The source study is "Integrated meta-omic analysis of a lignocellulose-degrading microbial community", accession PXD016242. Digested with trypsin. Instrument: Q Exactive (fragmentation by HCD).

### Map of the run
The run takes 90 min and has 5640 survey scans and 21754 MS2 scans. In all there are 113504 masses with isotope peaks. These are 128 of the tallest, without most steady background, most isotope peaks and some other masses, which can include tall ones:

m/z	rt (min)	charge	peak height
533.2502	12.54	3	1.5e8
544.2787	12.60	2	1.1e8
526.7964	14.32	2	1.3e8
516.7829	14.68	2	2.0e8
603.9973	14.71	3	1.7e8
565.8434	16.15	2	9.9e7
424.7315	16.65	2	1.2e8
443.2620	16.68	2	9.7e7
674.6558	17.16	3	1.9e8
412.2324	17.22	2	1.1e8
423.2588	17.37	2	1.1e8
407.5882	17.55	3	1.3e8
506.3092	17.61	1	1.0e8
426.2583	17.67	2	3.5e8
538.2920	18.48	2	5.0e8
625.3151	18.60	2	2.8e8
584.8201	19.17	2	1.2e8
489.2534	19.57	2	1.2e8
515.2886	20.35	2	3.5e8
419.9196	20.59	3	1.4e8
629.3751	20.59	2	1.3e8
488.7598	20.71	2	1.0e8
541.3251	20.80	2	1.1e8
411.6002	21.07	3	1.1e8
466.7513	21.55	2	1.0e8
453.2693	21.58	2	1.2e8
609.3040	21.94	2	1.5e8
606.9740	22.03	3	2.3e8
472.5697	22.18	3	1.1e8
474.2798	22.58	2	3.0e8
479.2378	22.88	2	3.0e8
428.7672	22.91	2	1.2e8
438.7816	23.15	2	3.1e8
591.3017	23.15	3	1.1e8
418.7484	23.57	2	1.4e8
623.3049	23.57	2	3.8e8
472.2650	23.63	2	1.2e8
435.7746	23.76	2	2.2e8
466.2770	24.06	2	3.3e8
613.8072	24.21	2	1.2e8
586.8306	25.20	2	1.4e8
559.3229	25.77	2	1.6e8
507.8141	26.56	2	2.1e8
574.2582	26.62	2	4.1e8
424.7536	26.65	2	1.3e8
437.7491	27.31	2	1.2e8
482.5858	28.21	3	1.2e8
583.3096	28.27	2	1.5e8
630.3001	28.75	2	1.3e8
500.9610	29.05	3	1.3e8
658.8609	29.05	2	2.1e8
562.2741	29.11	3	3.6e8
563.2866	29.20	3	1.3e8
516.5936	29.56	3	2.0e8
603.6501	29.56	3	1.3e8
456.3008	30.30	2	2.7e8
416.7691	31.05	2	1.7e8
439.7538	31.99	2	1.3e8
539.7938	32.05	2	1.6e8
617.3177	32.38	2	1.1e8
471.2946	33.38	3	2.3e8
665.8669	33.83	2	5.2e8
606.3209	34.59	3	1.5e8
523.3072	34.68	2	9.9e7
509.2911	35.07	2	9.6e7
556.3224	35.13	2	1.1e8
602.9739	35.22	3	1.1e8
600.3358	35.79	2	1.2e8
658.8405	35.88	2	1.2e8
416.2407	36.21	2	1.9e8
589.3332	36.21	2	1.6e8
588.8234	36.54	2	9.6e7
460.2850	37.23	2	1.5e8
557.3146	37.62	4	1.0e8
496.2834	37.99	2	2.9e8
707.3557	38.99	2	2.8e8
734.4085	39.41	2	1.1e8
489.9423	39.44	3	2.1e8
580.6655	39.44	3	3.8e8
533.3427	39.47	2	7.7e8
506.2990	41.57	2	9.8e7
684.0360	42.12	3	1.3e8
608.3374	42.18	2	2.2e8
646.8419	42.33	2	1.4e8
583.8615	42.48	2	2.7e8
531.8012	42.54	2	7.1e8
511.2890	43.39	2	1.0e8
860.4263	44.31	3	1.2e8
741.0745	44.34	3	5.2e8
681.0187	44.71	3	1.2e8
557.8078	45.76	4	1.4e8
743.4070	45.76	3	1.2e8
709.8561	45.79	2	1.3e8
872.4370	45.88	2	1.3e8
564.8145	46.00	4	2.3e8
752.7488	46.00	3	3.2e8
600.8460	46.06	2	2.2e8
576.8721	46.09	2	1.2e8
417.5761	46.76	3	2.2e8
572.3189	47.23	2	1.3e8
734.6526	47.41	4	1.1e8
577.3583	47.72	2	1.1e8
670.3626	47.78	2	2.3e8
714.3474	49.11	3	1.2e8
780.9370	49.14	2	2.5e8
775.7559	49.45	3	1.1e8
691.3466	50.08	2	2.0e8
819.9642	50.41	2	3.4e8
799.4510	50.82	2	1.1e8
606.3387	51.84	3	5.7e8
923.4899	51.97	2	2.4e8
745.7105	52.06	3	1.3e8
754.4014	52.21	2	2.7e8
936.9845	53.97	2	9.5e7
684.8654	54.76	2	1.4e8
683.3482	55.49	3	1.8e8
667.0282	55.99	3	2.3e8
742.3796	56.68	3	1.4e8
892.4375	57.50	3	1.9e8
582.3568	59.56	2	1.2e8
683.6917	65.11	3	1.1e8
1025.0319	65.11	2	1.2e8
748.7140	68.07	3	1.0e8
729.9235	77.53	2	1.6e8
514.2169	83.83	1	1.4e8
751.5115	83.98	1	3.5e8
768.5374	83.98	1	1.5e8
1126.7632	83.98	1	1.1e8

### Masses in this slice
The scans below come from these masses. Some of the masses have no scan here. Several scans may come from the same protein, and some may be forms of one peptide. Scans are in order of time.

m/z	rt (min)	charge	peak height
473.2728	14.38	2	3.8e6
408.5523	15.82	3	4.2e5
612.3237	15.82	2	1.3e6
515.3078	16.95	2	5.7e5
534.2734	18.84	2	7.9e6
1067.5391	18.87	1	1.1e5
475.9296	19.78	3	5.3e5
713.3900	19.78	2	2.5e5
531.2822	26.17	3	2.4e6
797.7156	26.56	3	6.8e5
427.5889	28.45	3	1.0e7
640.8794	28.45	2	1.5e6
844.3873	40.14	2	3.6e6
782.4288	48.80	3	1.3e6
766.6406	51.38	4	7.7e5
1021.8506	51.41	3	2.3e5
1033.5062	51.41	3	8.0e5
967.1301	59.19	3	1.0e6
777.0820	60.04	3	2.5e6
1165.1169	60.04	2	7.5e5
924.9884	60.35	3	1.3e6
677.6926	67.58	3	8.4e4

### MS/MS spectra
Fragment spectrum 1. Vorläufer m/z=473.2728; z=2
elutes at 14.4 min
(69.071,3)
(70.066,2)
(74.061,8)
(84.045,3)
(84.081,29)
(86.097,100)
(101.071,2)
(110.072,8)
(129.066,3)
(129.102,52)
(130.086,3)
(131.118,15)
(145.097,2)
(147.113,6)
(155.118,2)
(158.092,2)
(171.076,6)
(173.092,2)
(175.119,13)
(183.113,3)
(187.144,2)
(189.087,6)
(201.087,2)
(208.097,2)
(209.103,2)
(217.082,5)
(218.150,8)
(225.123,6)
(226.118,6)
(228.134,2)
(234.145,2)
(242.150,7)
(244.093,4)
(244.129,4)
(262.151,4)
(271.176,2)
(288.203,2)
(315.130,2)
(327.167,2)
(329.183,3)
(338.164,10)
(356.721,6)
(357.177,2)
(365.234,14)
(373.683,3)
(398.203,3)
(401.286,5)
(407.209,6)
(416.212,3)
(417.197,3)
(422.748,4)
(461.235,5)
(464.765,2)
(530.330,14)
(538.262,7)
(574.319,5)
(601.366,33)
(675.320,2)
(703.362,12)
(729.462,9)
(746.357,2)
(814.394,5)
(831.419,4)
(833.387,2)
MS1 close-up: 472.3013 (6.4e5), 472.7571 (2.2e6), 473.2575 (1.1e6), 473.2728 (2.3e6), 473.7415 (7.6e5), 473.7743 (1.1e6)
Putative IDs:
- TDKAEILR, 0.99
Protein: S-adenosylmethionine synthase (metK, A0A1H2QWW9, Tepidimicrobium xylanilyticum)
Interpreted peaks: a(1) at 74.061 | imm. E-H2O at 84.045 | imm. K-NH3 at 84.081 | imm. L/I at 86.097 | y(1)-NH3 at 158.092 | internal-AE-CO at 173.092 | y(1) at 175.119 | a(2) at 189.087 | internal-AE at 201.087 | b(2) at 217.082 | internal-DK at 244.129 | y(2)-NH3 at 271.176 | y(2) at 288.203 | b(3)-H2O at 327.167 | internal-KAE at 329.183 | y(6)-NH3(2+) at 356.721 | y(6)(2+) at 365.234 | b(4)-H2O at 398.203 | y(3) at 401.286 | b(4) at 416.212 | y(7)(2+) at 422.748 | y(4) at 530.330 | y(5) at 601.366 | y(6) at 729.462

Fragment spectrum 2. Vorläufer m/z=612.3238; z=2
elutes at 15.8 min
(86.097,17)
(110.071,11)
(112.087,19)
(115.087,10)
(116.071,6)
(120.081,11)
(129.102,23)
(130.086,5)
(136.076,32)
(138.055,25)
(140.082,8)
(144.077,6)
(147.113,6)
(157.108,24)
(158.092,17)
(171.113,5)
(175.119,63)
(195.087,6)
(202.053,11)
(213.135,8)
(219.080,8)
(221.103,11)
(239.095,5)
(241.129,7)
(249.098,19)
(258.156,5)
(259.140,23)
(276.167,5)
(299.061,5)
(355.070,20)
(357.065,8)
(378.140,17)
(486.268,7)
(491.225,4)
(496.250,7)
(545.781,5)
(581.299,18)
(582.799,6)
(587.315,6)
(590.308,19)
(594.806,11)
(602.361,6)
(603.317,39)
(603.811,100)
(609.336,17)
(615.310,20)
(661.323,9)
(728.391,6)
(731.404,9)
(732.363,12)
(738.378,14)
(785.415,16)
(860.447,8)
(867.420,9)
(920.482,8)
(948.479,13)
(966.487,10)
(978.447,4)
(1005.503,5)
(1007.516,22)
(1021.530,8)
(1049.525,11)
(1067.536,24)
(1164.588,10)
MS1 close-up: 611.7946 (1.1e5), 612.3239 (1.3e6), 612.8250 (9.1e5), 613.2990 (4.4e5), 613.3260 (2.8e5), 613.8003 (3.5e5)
Putative IDs:
- RTVEEIGYTR, 0.99
Protein: S-adenosylmethionine synthase (metK, A0A1H2QWW9, Tepidimicrobium xylanilyticum)
Interpreted peaks: imm. L/I at 86.097 | imm. R-NH3 at 112.087 | imm. Y at 136.076 | y(1)-H2O at 157.108 | y(1)-NH3 at 158.092 | internal-IG at 171.113 | y(1) at 175.119 | b(2)-NH3 at 241.129 | b(2) at 258.156 | y(2)-NH3 at 259.140 | y(2) at 276.167 | b(4) at 486.268 | y(4) at 496.250 | a(5) at 587.315 | prec-H2O(2+) at 603.317 | prec-NH3(2+) at 603.811 | y(5) at 609.336 | b(5) at 615.310 | b(6) at 728.391 | y(6) at 738.378 | b(7) at 785.415 | y(7) at 867.420 | a(8) at 920.482 | b(8) at 948.479 | y(8) at 966.487 | a(9) at 1021.530 | b(9) at 1049.525 | y(9) at 1067.536
Further peaks fit a co-eluting peptide: AM[Oxidation]FEEGEKLR (2+, m/z 613.30): b(2) at 219.080 | y(5) at 602.361 | y(6) at 731.404 | y(7) at 860.447 | y(8) at 1007.516

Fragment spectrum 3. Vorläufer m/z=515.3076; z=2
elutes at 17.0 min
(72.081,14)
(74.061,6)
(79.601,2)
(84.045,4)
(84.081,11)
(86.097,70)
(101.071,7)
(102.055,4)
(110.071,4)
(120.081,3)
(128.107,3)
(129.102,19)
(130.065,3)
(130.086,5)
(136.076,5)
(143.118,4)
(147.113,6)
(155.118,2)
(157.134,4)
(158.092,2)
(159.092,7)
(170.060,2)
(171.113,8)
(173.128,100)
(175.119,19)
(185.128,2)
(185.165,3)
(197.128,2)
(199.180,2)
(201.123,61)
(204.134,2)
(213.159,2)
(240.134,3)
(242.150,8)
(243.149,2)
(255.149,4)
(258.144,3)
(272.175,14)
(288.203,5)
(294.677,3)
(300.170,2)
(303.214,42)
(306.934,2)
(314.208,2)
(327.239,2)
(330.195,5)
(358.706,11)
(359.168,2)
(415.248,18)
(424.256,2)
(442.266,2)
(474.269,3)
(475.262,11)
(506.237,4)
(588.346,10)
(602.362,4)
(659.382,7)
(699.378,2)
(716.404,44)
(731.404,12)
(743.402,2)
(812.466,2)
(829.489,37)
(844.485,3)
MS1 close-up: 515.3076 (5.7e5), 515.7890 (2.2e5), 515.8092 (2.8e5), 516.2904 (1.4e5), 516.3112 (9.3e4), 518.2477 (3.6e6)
Putative IDs:
- TVIGAIGDKR, 0.99
Protein: Phospho-2-dehydro-3-deoxyheptonate aldolase (Cthe_0880, A3DDT5, Acetivibrio thermocellus)
Interpreted peaks: imm. V at 72.081 | a(1) at 74.061 | imm. K-NH3 at 84.081 | imm. L/I at 86.097 | internal-IG-CO at 143.118 | internal-AI-CO at 157.134 | y(1)-NH3 at 158.092 | internal-IG at 171.113 | a(2) at 173.128 | y(1) at 175.119 | internal-AI at 185.128 | internal-VI-CO at 185.165 | b(2) at 201.123 | internal-VI at 213.159 | internal-IGA at 242.150 | y(5)(2+) at 294.677 | y(2) at 303.214 | b(3) at 314.208 | y(6)(2+) at 330.195 | y(7)(2+) at 358.706 | y(8)(2+) at 415.248 | b(5)-H2O at 424.256 | b(5) at 442.266 | y(4) at 475.262 | y(5) at 588.346 | y(6) at 659.382 | y(7)-NH3 at 699.378 | y(7) at 716.404 | y(8)-NH3 at 812.466 | y(8) at 829.489

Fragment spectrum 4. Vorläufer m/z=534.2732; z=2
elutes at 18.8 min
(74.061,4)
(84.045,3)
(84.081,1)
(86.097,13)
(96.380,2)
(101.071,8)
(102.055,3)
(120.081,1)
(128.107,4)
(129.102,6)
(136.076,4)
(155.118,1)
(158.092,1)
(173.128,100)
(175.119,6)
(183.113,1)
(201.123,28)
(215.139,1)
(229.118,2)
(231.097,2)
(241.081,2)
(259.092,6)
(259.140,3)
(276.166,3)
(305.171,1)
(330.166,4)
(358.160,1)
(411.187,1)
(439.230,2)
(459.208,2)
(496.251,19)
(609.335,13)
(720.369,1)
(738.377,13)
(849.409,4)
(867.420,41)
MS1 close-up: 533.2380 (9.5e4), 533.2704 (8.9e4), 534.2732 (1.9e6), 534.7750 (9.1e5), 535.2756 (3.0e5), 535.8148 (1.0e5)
Against scan 2, the neutral mass is about 156.10 Da lighter. Recurring here: scan 2's y(1), y(2), y(4), y(5), y(6) and y(7). Moved by the same mass: scan 2's b(4) to 330.166 (b(3) here), b(5) to 459.208 (b(4) here).
Putative IDs:
- TVEEIGYTR, 0.99
Protein: S-adenosylmethionine synthase (metK, A0A1H2QWW9, Tepidimicrobium xylanilyticum)
Interpreted peaks: a(1) at 74.061 | imm. E-H2O at 84.045 | imm. L/I at 86.097 | imm. E at 102.055 | imm. Y at 136.076 | y(1)-NH3 at 158.092 | a(2) at 173.128 | y(1) at 175.119 | b(2)-H2O at 183.113 | b(2) at 201.123 | internal-VE at 229.118 | internal-EE-CO at 231.097 | internal-EE-H2O at 241.081 | internal-EE at 259.092 | y(2)-NH3 at 259.140 | y(2) at 276.166 | y(5)(2+) at 305.171 | b(3) at 330.166 | internal-VEE at 358.160 | y(3) at 439.230 | b(4) at 459.208 | y(4) at 496.251 | y(5) at 609.335 | y(6)-H2O at 720.369 | y(6) at 738.377 | y(7)-H2O at 849.409 | y(7) at 867.420

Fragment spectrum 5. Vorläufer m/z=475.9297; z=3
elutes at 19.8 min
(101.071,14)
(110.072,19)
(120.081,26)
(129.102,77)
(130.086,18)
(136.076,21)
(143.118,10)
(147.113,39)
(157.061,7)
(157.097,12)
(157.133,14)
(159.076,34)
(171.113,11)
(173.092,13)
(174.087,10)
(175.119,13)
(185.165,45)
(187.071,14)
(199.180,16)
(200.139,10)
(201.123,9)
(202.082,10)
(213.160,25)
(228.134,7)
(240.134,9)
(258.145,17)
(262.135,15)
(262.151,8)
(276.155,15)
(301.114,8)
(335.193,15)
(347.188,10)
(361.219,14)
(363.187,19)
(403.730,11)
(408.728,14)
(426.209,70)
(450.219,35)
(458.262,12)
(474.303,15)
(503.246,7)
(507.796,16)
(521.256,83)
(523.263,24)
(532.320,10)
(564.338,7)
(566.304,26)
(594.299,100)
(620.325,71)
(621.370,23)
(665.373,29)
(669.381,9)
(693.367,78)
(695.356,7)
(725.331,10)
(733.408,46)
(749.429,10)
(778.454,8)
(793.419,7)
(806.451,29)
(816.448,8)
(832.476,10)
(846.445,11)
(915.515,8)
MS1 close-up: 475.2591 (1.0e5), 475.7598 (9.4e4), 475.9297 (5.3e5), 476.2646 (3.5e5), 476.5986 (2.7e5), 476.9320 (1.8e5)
Putative IDs:
- RPGDPAVLVASSEK, 0.99
Protein: UDP-glucose 4-epimerase (Cthe_0186, A3DBU8, Acetivibrio thermocellus)
Interpreted peaks: y(1)-H2O at 129.102 | y(1)-NH3 at 130.086 | internal-AV-CO at 143.118 | y(1) at 147.113 | internal-AS at 159.076 | internal-AV at 171.113 | y(3)-H2O(2+) at 173.092 | internal-VL-CO at 185.165 | internal-VL at 213.160 | y(2)-H2O at 258.145 | b(5)(2+) at 262.135 | y(2) at 276.155 | b(7)(2+) at 347.188 | y(3) at 363.187 | b(8)(2+) at 403.730 | b(4) at 426.209 | y(4) at 450.219 | y(5)-H2O at 503.246 | y(5) at 521.256 | b(5) at 523.263 | a(6) at 566.304 | b(6) at 594.299 | y(6) at 620.325 | a(7) at 665.373 | b(7) at 693.367 | y(7) at 733.408 | a(8) at 778.454 | b(8) at 806.451 | y(8) at 832.476
Further peaks fit a co-eluting peptide: DANIVVFHAGTKR (3+, m/z 476.60): y(1) at 175.119 | b(2) at 187.071 | b(3) at 301.114 | y(5) at 532.320 | y(6) at 669.381 | y(7) at 816.448 | y(8) at 915.515

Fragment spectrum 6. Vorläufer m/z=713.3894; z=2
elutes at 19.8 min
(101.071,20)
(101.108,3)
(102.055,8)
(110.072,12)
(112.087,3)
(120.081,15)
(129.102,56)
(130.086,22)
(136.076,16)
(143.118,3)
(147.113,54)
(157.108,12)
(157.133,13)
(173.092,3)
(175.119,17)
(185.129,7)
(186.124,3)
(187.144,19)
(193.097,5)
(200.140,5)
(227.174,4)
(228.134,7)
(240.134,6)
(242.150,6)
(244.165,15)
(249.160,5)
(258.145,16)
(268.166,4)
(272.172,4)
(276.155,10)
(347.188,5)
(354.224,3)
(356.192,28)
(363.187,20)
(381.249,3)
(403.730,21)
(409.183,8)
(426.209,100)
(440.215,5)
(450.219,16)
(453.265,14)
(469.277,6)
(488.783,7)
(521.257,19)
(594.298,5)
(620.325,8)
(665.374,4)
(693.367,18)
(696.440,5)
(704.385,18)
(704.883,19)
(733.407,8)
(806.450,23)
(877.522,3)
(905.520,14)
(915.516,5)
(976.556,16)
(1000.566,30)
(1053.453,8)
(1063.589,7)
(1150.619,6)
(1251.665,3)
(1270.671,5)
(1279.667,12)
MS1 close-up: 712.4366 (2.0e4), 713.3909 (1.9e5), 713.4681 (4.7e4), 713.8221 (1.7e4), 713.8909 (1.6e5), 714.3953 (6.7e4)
Same neutral mass as scan 5, in a different charge state and at about the same time. Shared peaks include scan 5's b(8)(2+), y(1), y(2), y(3), y(4), y(5), y(6) and y(7).
Putative IDs:
- RPGDPAVLVASSEK, 0.99
Protein: UDP-glucose 4-epimerase (Cthe_0186, A3DBU8, Acetivibrio thermocellus)
Interpreted peaks: imm. K at 101.108 | imm. E at 102.055 | imm. R-NH3 at 112.087 | y(1)-H2O at 129.102 | y(1)-NH3 at 130.086 | y(1) at 147.113 | y(2)-H2O at 258.145 | internal-PAV at 268.166 | y(2) at 276.155 | b(7)(2+) at 347.188 | y(3) at 363.187 | internal-PAVL at 381.249 | b(8)(2+) at 403.730 | b(4)-NH3 at 409.183 | b(4) at 426.209 | y(4) at 450.219 | b(9)(2+) at 453.265 | b(10)(2+) at 488.783 | y(5) at 521.257 | b(6) at 594.298 | y(6) at 620.325 | a(7) at 665.374 | b(7) at 693.367 | prec-H2O(2+) at 704.385 | prec-H2O(2+) 13C at 704.883 | y(7) at 733.407 | b(8) at 806.450 | a(9) at 877.522 | b(9) at 905.520 | b(10) at 976.556 | y(10) at 1000.566 | b(11) at 1063.589 | b(12) at 1150.619 | y(13)-H2O at 1251.665 | b(13) at 1279.667

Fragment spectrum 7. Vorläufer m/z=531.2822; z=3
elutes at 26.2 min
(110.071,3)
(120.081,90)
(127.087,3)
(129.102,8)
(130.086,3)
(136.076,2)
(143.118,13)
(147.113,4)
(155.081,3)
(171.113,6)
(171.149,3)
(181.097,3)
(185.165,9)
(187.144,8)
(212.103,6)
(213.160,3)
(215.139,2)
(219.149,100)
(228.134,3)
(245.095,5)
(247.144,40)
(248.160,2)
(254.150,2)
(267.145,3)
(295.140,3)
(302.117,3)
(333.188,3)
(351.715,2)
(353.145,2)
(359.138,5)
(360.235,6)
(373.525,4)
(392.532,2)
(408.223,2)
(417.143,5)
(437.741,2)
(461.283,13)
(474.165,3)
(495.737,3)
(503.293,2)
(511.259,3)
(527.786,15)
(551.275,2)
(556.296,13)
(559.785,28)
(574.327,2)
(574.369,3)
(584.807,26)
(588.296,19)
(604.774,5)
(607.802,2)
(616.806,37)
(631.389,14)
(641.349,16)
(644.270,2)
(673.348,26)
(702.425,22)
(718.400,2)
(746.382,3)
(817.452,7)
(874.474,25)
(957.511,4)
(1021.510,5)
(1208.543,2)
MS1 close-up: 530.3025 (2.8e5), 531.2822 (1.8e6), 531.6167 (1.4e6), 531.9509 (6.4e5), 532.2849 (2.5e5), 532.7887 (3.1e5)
Putative IDs:
- FVIGGPM[Oxidation]GDAGLTGRK, 0.99
Protein: S-adenosylmethionine synthase (metK, A0A1H2QWW9, Tepidimicrobium xylanilyticum)
Interpreted peaks: imm. F at 120.081 | internal-GP-CO at 127.087 | y(1)-H2O at 129.102 | y(1)-NH3 at 130.086 | internal-IG-CO at 143.118 | y(1) at 147.113 | internal-GP at 155.081 | internal-IG at 171.113 | internal-VI-CO at 185.165 | internal-LT-CO at 187.144 | internal-GGP at 212.103 | internal-VI at 213.160 | internal-LT at 215.139 | a(2) at 219.149 | internal-IGG at 228.134 | internal-PM[Oxidation] at 245.095 | b(2) at 247.144 | internal-GPM[Oxidation] at 302.117 | y(7)(2+) at 351.715 | internal-GGPM[Oxidation] at 359.138 | internal-PM[Oxidation]GD at 417.143 | y(9)(2+) at 437.741 | y(4) at 461.283 | y(10)(2+) at 511.259 | y(11)-CH4SO(2+) at 527.786 | y(11)-NH3(2+) at 551.275 | y(12)-CH4SO(2+) at 556.296 | y(11)(2+) at 559.785 | y(5) at 574.369 | y(13)-CH4SO(2+) at 584.807 | y(12)(2+) at 588.296 | y(13)-H2O(2+) at 607.802 | y(13)(2+) at 616.806 | y(6) at 631.389 | y(14)-CH4SO(2+) at 641.349 | y(14)(2+) at 673.348 | y(7) at 702.425 | y(8) at 817.452 | y(9) at 874.474 | y(10)-CH4SO at 957.511 | y(10) at 1021.510

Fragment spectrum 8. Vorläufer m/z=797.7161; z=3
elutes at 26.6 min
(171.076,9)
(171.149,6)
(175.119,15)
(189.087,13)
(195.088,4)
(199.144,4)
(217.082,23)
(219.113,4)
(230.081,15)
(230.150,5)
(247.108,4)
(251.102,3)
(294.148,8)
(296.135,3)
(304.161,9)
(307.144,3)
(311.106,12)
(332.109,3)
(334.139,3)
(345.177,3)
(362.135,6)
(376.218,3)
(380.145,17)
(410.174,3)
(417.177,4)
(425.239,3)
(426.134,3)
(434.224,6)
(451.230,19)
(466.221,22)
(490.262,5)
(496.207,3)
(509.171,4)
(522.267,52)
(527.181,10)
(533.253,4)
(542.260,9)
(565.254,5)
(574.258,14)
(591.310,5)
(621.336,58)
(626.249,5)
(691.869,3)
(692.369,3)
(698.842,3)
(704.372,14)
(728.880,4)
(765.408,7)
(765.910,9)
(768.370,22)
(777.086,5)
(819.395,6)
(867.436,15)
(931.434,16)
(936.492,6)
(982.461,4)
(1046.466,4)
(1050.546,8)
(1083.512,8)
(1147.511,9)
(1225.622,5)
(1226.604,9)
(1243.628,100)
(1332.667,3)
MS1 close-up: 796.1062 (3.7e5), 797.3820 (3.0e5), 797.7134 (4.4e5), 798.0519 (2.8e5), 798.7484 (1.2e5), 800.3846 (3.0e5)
Putative IDs: none found

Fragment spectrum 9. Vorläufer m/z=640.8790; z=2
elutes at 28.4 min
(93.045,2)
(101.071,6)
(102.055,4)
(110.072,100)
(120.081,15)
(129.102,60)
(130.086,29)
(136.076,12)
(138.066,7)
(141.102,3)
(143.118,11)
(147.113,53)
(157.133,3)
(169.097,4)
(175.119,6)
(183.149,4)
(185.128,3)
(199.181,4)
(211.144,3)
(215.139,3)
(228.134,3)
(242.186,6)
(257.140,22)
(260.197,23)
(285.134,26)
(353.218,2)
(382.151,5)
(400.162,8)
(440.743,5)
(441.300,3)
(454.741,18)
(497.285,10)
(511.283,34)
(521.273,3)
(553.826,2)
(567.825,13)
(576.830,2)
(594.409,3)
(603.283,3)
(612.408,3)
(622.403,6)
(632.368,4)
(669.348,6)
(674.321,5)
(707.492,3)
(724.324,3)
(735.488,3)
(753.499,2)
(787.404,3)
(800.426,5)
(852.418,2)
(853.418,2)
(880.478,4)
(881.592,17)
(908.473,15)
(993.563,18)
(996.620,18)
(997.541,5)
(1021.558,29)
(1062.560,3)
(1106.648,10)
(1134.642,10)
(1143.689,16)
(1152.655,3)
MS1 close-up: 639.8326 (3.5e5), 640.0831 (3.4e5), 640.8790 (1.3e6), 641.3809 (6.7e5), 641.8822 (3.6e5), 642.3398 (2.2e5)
Putative IDs:
- HFDLRPAAIIK, 0.99
Protein: S-adenosylmethionine synthase (metK, A0A1H2QWW9, Tepidimicrobium xylanilyticum)
Interpreted peaks: imm. H at 110.072 | imm. F at 120.081 | y(1)-H2O at 129.102 | y(1)-NH3 at 130.086 | internal-PA-CO at 141.102 | y(1) at 147.113 | internal-AI-CO at 157.133 | internal-PA at 169.097 | internal-AI at 185.128 | y(2)-H2O at 242.186 | a(2) at 257.140 | y(2) at 260.197 | b(2) at 285.134 | internal-PAAI at 353.218 | b(3)-H2O at 382.151 | b(3) at 400.162 | y(8)(2+) at 441.300 | b(8)(2+) at 454.741 | b(9)(2+) at 511.283 | b(10)(2+) at 567.825 | y(6) at 612.408 | prec-NH3(2+) at 632.368 | b(5) at 669.348 | a(8) at 880.478 | y(8) at 881.592 | b(8) at 908.473 | a(9) at 993.563 | y(9) at 996.620 | b(9) at 1021.558 | a(10) at 1106.648 | b(10) at 1134.642 | y(10) at 1143.689

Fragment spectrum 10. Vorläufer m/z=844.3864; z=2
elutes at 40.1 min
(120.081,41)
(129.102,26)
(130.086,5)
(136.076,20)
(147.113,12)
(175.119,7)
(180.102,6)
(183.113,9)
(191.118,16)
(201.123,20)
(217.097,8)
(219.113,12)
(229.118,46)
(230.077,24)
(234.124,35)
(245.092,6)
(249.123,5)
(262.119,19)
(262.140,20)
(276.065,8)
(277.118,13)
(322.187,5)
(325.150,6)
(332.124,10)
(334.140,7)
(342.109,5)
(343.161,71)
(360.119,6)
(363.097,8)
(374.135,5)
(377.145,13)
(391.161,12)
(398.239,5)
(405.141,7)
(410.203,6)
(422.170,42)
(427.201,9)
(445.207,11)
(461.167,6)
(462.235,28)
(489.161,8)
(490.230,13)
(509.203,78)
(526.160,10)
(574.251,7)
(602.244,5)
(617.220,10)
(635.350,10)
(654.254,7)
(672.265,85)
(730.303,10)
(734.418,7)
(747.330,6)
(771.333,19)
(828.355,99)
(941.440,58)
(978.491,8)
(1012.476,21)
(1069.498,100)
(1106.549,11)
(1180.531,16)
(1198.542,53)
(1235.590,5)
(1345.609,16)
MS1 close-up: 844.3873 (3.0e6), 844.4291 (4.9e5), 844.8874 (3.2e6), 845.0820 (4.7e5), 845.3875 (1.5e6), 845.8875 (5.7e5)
Putative IDs: unassigned
Some peaks fit a peptide that may have been co-isolated: EKDVPHSIYEVEGADEVAIEFR (3+, m/z 844.75): y(1) at 175.119 | y(2) at 322.187 | y(5) at 635.350 | y(6) at 734.418 | y(8) at 978.491 | y(10) at 1106.549 | y(11) at 1235.590

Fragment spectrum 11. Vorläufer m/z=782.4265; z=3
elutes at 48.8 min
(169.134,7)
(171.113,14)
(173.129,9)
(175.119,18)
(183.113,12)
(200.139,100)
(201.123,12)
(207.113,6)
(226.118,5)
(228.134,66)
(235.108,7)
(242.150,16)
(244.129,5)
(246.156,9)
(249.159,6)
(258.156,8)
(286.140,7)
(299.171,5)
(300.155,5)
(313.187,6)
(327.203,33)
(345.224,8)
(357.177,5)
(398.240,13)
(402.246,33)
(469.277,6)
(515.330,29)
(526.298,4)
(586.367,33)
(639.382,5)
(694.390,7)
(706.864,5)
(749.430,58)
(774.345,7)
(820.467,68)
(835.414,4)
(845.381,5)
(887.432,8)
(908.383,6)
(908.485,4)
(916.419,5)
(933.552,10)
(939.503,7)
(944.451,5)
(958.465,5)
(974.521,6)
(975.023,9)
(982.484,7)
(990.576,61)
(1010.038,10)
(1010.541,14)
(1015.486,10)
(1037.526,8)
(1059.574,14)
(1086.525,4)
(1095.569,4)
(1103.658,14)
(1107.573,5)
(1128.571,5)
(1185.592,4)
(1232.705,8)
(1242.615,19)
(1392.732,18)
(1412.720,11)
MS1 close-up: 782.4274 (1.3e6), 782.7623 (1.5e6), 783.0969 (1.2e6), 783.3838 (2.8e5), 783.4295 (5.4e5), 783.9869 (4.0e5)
Putative IDs:
- NIVAAGLADKC[Carbamidomethyl]EIGIAYAIGVAR, 0.99
Protein: S-adenosylmethionine synthase (metK, A0A1H2QWW9, Tepidimicrobium xylanilyticum)
Interpreted peaks: internal-VA at 171.113 | y(1) at 175.119 | a(2) at 200.139 | internal-AY-CO at 207.113 | b(2) at 228.134 | internal-AY at 235.108 | internal-VAA at 242.150 | internal-DK at 244.129 | y(2) at 246.156 | internal-VAAG at 299.171 | internal-LAD at 300.155 | internal-AAGL at 313.187 | b(3) at 327.203 | y(3) at 345.224 | internal-GLAD at 357.177 | b(4) at 398.240 | y(4) at 402.246 | b(5) at 469.277 | y(5) at 515.330 | b(6) at 526.298 | y(6) at 586.367 | b(7) at 639.382 | b(14)(2+) at 706.864 | y(7) at 749.430 | y(8) at 820.467 | y(9) at 933.552 | y(19)(2+) at 974.521 | y(19)(2+) 13C at 975.023 | y(10) at 990.576 | y(20)(2+) at 1010.038 | y(20)(2+) 13C at 1010.541 | y(21)(2+) at 1059.574 | b(11)-H2O at 1095.569 | y(11) at 1103.658 | y(12) at 1232.705 | b(12) at 1242.615 | y(13) at 1392.732 | b(14) at 1412.720

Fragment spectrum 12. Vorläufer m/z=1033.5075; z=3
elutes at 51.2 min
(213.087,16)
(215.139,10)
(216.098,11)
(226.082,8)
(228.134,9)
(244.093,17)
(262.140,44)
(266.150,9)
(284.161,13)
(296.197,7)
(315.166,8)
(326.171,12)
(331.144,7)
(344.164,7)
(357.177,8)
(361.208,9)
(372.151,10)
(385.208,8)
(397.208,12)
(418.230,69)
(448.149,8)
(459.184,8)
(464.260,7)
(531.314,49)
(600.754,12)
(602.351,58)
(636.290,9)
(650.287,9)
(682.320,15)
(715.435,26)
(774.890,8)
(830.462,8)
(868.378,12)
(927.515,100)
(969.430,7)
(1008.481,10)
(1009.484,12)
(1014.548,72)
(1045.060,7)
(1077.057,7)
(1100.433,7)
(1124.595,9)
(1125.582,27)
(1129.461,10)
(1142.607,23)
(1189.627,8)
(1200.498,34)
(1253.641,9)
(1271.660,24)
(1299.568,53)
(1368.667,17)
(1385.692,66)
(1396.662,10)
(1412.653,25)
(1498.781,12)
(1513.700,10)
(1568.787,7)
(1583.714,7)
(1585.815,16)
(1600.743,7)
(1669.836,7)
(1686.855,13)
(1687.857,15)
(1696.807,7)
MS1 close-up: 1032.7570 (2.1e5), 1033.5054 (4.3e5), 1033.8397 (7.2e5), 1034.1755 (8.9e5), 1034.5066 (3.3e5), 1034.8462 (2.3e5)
Putative IDs:
- AKYGFDADTC[Carbamidomethyl]AVLTSINEQSPDIALGVN[Deamidated]K, 0.99
Protein: S-adenosylmethionine synthase (metK, A0A1H2QWW9, Tepidimicrobium xylanilyticum)
Interpreted peaks: internal-PD at 213.087 | internal-LT at 215.139 | internal-QS at 216.098 | internal-NE-H2O at 226.082 | internal-IN at 228.134 | internal-NE at 244.093 | y(2) at 262.140 | internal-SIN at 315.166 | internal-PDI at 326.171 | internal-C[Carbamidomethyl]AV at 331.144 | internal-INE at 357.177 | y(3) at 361.208 | internal-NEQ at 372.151 | internal-LGVN[Deamidated] at 385.208 | internal-PDIA at 397.208 | y(4) at 418.230 | internal-ADTC[Carbamidomethyl] at 448.149 | internal-NEQS at 459.184 | y(9)(2+) at 464.260 | y(5) at 531.314 | b(11)(2+) at 600.754 | y(6) at 602.351 | b(12)(2+) at 650.287 | b(6) at 682.320 | y(7) at 715.435 | y(8) at 830.462 | b(8) at 868.378 | y(9) at 927.515 | b(9) at 969.430 | y(10) at 1014.548 | y(11)-H2O at 1124.595 | y(11)-NH3 at 1125.582 | b(10) at 1129.461 | y(11) at 1142.607 | b(11) at 1200.498 | y(12)-H2O at 1253.641 | y(12) at 1271.660 | b(12) at 1299.568 | y(26)(2+) at 1368.667 | y(13) at 1385.692 | b(13) at 1412.653 | y(14) at 1498.781 | b(14) at 1513.700 | y(15)-NH3 at 1568.787 | b(15)-NH3 at 1583.714 | y(15) at 1585.815 | b(15) at 1600.743 | y(16)-NH3 at 1669.836 | y(16) at 1686.855 | y(16) 13C at 1687.857

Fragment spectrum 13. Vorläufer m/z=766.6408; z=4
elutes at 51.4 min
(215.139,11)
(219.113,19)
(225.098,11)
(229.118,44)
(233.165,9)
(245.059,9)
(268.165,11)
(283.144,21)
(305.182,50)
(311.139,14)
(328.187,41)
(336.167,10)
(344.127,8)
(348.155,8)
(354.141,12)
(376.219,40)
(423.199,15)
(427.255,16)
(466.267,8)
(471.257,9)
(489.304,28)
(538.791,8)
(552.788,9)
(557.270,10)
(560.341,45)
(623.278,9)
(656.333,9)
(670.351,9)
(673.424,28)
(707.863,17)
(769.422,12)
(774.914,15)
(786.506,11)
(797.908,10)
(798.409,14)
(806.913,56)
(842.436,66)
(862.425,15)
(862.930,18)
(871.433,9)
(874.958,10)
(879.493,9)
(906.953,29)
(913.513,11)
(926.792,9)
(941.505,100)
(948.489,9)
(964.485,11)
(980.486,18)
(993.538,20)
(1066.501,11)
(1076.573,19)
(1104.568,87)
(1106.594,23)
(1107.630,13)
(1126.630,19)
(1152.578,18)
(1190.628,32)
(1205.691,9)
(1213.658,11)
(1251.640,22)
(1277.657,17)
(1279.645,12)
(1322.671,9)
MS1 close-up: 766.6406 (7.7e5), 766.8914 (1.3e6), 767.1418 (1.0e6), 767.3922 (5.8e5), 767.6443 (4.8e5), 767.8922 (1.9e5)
Putative IDs:
- ATLGDRVEVYFAEPTHSPC[Carbamidomethyl]M[Oxidation]LLALATGK, 0.99
Protein: Probable D-serine dehydratase (dsdA, B5Y6G7, Coprothermobacter proteolyticus)
Interpreted peaks: internal-TL at 215.139 | internal-FA at 219.113 | internal-HS at 225.098 | internal-VE at 229.118 | b(3)-H2O at 268.165 | internal-YF-CO at 283.144 | y(3) at 305.182 | internal-YF at 311.139 | internal-VEV at 328.187 | internal-PTH at 336.167 | internal-FAE at 348.155 | y(4) at 376.219 | internal-PTHS at 423.199 | b(9)(2+) at 471.257 | y(5) at 489.304 | b(10)(2+) at 552.788 | y(6) at 560.341 | y(7) at 673.424 | y(13)(2+) at 707.863 | y(15)-CH4SO(2+) at 774.914 | y(8) at 786.506 | y(15)-H2O(2+) at 797.908 | y(15)-H2O(2+) 13C at 798.409 | y(15)(2+) at 806.913 | b(8) at 842.436 | y(16)-H2O(2+) at 862.425 | y(16)-H2O(2+) 13C at 862.930 | y(16)(2+) at 871.433 | y(17)-CH4SO(2+) at 874.958 | y(17)(2+) at 906.953 | a(9) at 913.513 | y(25)(3+) at 926.792 | b(9) at 941.505 | y(18)-CH4SO(2+) at 948.489 | y(26)(3+) at 964.485 | y(18)(2+) at 980.486 | a(10) at 1076.573 | b(10) at 1104.568 | y(11)-CH4SO at 1126.630 | y(11) at 1190.628 | y(12)-CH4SO at 1213.658 | b(11) at 1251.640 | y(12) at 1277.657 | b(12) at 1322.671

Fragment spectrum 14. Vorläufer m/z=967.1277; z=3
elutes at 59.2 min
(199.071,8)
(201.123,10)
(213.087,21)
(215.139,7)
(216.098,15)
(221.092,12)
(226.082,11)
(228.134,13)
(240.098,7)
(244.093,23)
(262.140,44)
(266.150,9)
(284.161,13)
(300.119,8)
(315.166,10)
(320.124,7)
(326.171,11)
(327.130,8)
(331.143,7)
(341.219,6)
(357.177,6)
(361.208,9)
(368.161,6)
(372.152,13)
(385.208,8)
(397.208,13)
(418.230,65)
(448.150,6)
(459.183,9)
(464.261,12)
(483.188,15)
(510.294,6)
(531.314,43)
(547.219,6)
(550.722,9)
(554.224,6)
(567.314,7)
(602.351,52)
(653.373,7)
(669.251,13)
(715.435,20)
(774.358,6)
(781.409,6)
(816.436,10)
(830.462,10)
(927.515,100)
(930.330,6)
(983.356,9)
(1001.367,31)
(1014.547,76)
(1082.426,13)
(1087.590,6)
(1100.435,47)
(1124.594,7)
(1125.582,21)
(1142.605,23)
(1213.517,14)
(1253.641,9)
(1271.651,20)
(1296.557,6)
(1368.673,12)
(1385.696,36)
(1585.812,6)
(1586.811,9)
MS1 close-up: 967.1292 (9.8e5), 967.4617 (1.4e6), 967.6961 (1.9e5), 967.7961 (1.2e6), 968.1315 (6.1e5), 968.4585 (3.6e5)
Against scan 12, this peptide measures about 199.14 Da lighter. Recurring here: scan 12's y(8), y(9), y(9)(2+), y(10), y(11), y(12), y(13) and y(15). Shifted by that mass: scan 12's b(6) to 483.188 (b(4) here), b(8) to 669.251 (b(6) here), b(10) to 930.330 (b(8) here), b(11) to 1001.367 (b(9) here), b(12) to 1100.435 (b(10) here).
Putative IDs:
- YGFDADTC[Carbamidomethyl]AVLTSINEQSPDIALGVN[Deamidated]K, 0.99
Protein: S-adenosylmethionine synthase (metK, A0A1H2QWW9, Tepidimicrobium xylanilyticum)
Interpreted peaks: internal-SI at 201.123 | internal-PD at 213.087 | internal-LT at 215.139 | internal-QS at 216.098 | b(2) at 221.092 | internal-NE-H2O at 226.082 | internal-IN at 228.134 | internal-NE at 244.093 | y(2) at 262.140 | internal-SPD at 300.119 | internal-SIN at 315.166 | internal-GFD at 320.124 | internal-PDI at 326.171 | internal-C[Carbamidomethyl]AV at 331.143 | internal-ALGV at 341.219 | internal-INE at 357.177 | y(3) at 361.208 | b(3) at 368.161 | internal-NEQ at 372.152 | internal-LGVN[Deamidated] at 385.208 | internal-PDIA at 397.208 | y(4) at 418.230 | internal-ADTC[Carbamidomethyl] at 448.150 | internal-NEQS at 459.183 | y(9)(2+) at 464.261 | b(4) at 483.188 | internal-PDIAL at 510.294 | y(5) at 531.314 | b(5) at 554.224 | internal-PDIALG at 567.314 | y(6) at 602.351 | b(6) at 669.251 | y(7) at 715.435 | y(8) at 830.462 | y(9) at 927.515 | b(8) at 930.330 | b(9)-H2O at 983.356 | b(9) at 1001.367 | y(10) at 1014.547 | b(10)-H2O at 1082.426 | b(10) at 1100.435 | y(11)-H2O at 1124.594 | y(11)-NH3 at 1125.582 | y(11) at 1142.605 | b(11) at 1213.517 | y(12)-H2O at 1253.641 | y(12) at 1271.651 | b(12)-H2O at 1296.557 | y(13) at 1385.696 | y(15) at 1585.812 | y(15) 13C at 1586.811

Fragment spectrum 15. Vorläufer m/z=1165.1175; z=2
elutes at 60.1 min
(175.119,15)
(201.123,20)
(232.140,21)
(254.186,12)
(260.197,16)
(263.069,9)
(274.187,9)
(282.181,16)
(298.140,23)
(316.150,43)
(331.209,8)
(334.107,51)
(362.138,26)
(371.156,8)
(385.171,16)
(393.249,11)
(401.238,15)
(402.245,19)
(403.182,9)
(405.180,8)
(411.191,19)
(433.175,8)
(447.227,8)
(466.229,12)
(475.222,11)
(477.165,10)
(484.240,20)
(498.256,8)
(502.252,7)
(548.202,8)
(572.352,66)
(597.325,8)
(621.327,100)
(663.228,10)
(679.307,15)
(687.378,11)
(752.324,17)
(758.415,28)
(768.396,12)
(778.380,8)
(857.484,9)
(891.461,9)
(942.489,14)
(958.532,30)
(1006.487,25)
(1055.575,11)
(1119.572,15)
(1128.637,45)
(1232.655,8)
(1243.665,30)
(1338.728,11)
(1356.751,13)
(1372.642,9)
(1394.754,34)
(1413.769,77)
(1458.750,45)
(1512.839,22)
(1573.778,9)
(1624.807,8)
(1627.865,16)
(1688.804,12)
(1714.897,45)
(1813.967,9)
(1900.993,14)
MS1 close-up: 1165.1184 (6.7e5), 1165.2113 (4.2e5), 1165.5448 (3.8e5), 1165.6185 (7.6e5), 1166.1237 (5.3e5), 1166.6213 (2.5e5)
Putative IDs:
- LSDISVSDVGLDGITVADGLAVGR, 0.99
Protein: Probable D-serine dehydratase (dsdA, B5Y6G7, Coprothermobacter proteolyticus)
Interpreted peaks: y(1) at 175.119 | b(2) at 201.123 | y(2) at 232.140 | b(3)-H2O at 298.140 | b(3) at 316.150 | y(3) at 331.209 | y(4) at 402.245 | internal-SDIS at 403.182 | b(5)-H2O at 498.256 | y(6) at 572.352 | b(6)-H2O at 597.325 | y(7) at 687.378 | y(8) at 758.415 | y(9) at 857.484 | y(20)-NH3(2+) at 942.489 | y(10) at 958.532 | y(12) at 1128.637 | y(13) at 1243.665 | y(14)-H2O at 1338.728 | y(14) at 1356.751 | y(15) at 1413.769 | y(16) at 1512.839 | y(17) at 1627.865 | y(18) at 1714.897 | y(19) at 1813.967 | y(20) at 1900.993

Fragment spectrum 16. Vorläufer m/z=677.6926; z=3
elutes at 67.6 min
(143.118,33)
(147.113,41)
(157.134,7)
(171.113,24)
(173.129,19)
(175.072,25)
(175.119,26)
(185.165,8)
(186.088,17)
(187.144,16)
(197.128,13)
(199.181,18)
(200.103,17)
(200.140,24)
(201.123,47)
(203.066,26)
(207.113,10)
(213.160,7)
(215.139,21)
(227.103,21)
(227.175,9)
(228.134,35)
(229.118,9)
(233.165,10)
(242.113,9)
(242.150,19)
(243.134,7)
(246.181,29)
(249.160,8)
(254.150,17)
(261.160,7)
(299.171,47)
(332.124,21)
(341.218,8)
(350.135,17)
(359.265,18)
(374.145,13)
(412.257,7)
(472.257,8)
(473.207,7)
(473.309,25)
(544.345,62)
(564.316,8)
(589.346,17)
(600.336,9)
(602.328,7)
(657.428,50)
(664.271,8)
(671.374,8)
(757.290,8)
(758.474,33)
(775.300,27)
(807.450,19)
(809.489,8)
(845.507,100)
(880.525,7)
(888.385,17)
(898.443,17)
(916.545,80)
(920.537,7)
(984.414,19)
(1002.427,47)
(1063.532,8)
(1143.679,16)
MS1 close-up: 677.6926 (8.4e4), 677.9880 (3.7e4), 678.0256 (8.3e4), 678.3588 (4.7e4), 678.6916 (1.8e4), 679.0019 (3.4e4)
Putative IDs: no confident match

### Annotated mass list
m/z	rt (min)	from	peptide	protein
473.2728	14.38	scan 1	TDKAEILR	metK
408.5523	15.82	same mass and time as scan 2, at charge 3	RTVEEIGYTR	metK
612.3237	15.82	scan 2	RTVEEIGYTR	metK
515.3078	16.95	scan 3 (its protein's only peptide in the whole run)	TVIGAIGDKR	Phospho-2-dehydro-3-deoxyheptonate aldolase (A3DDT5) (rests on one peptide)
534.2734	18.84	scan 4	TVEEIGYTR	metK
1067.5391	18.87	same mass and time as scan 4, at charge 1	TVEEIGYTR	metK
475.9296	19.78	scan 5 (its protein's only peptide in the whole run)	RPGDPAVLVASSEK	UDP-glucose 4-epimerase (A3DBU8) (rests on one peptide)
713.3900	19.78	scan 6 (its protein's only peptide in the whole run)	RPGDPAVLVASSEK	UDP-glucose 4-epimerase (A3DBU8) (rests on one peptide)
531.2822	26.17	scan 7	FVIGGPM[Oxidation]GDAGLTGRK	metK
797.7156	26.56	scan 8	unlabelled	-
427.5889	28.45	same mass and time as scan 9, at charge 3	HFDLRPAAIIK	metK
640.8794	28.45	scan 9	HFDLRPAAIIK	metK
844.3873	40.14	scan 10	unlabelled	-
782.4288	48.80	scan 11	NIVAAGLADKC[Carbamidomethyl]EIGIAYAIGVAR	metK
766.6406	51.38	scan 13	ATLGDRVEVYFAEPTHSPC[Carbamidomethyl]M[Oxidation]LLALATGK	dsdA
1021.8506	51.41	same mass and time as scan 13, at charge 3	ATLGDRVEVYFAEPTHSPC[Carbamidomethyl]M[Oxidation]LLALATGK	dsdA
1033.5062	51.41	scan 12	AKYGFDADTC[Carbamidomethyl]AVLTSINEQSPDIALGVN[Deamidated]K	metK
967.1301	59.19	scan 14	YGFDADTC[Carbamidomethyl]AVLTSINEQSPDIALGVN[Deamidated]K	metK
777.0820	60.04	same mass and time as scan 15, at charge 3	LSDISVSDVGLDGITVADGLAVGR	dsdA
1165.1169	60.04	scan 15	LSDISVSDVGLDGITVADGLAVGR	dsdA
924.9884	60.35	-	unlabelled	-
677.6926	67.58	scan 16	unlabelled	-

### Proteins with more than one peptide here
- Scans 1, 2, 4, 7, 9, 11, 12 and 14: 8 peptides of S-adenosylmethionine synthase (metK, A0A1H2QWW9, Tepidimicrobium xylanilyticum). These scans cover residues 71-109, 240-255, 294-316, 342-352 and 382-389 of its 395 residues.
- Scans 13 and 15: 2 peptides of Probable D-serine dehydratase (dsdA, B5Y6G7, Coprothermobacter proteolyticus). These scans cover residues 280-331 of its 412 residues.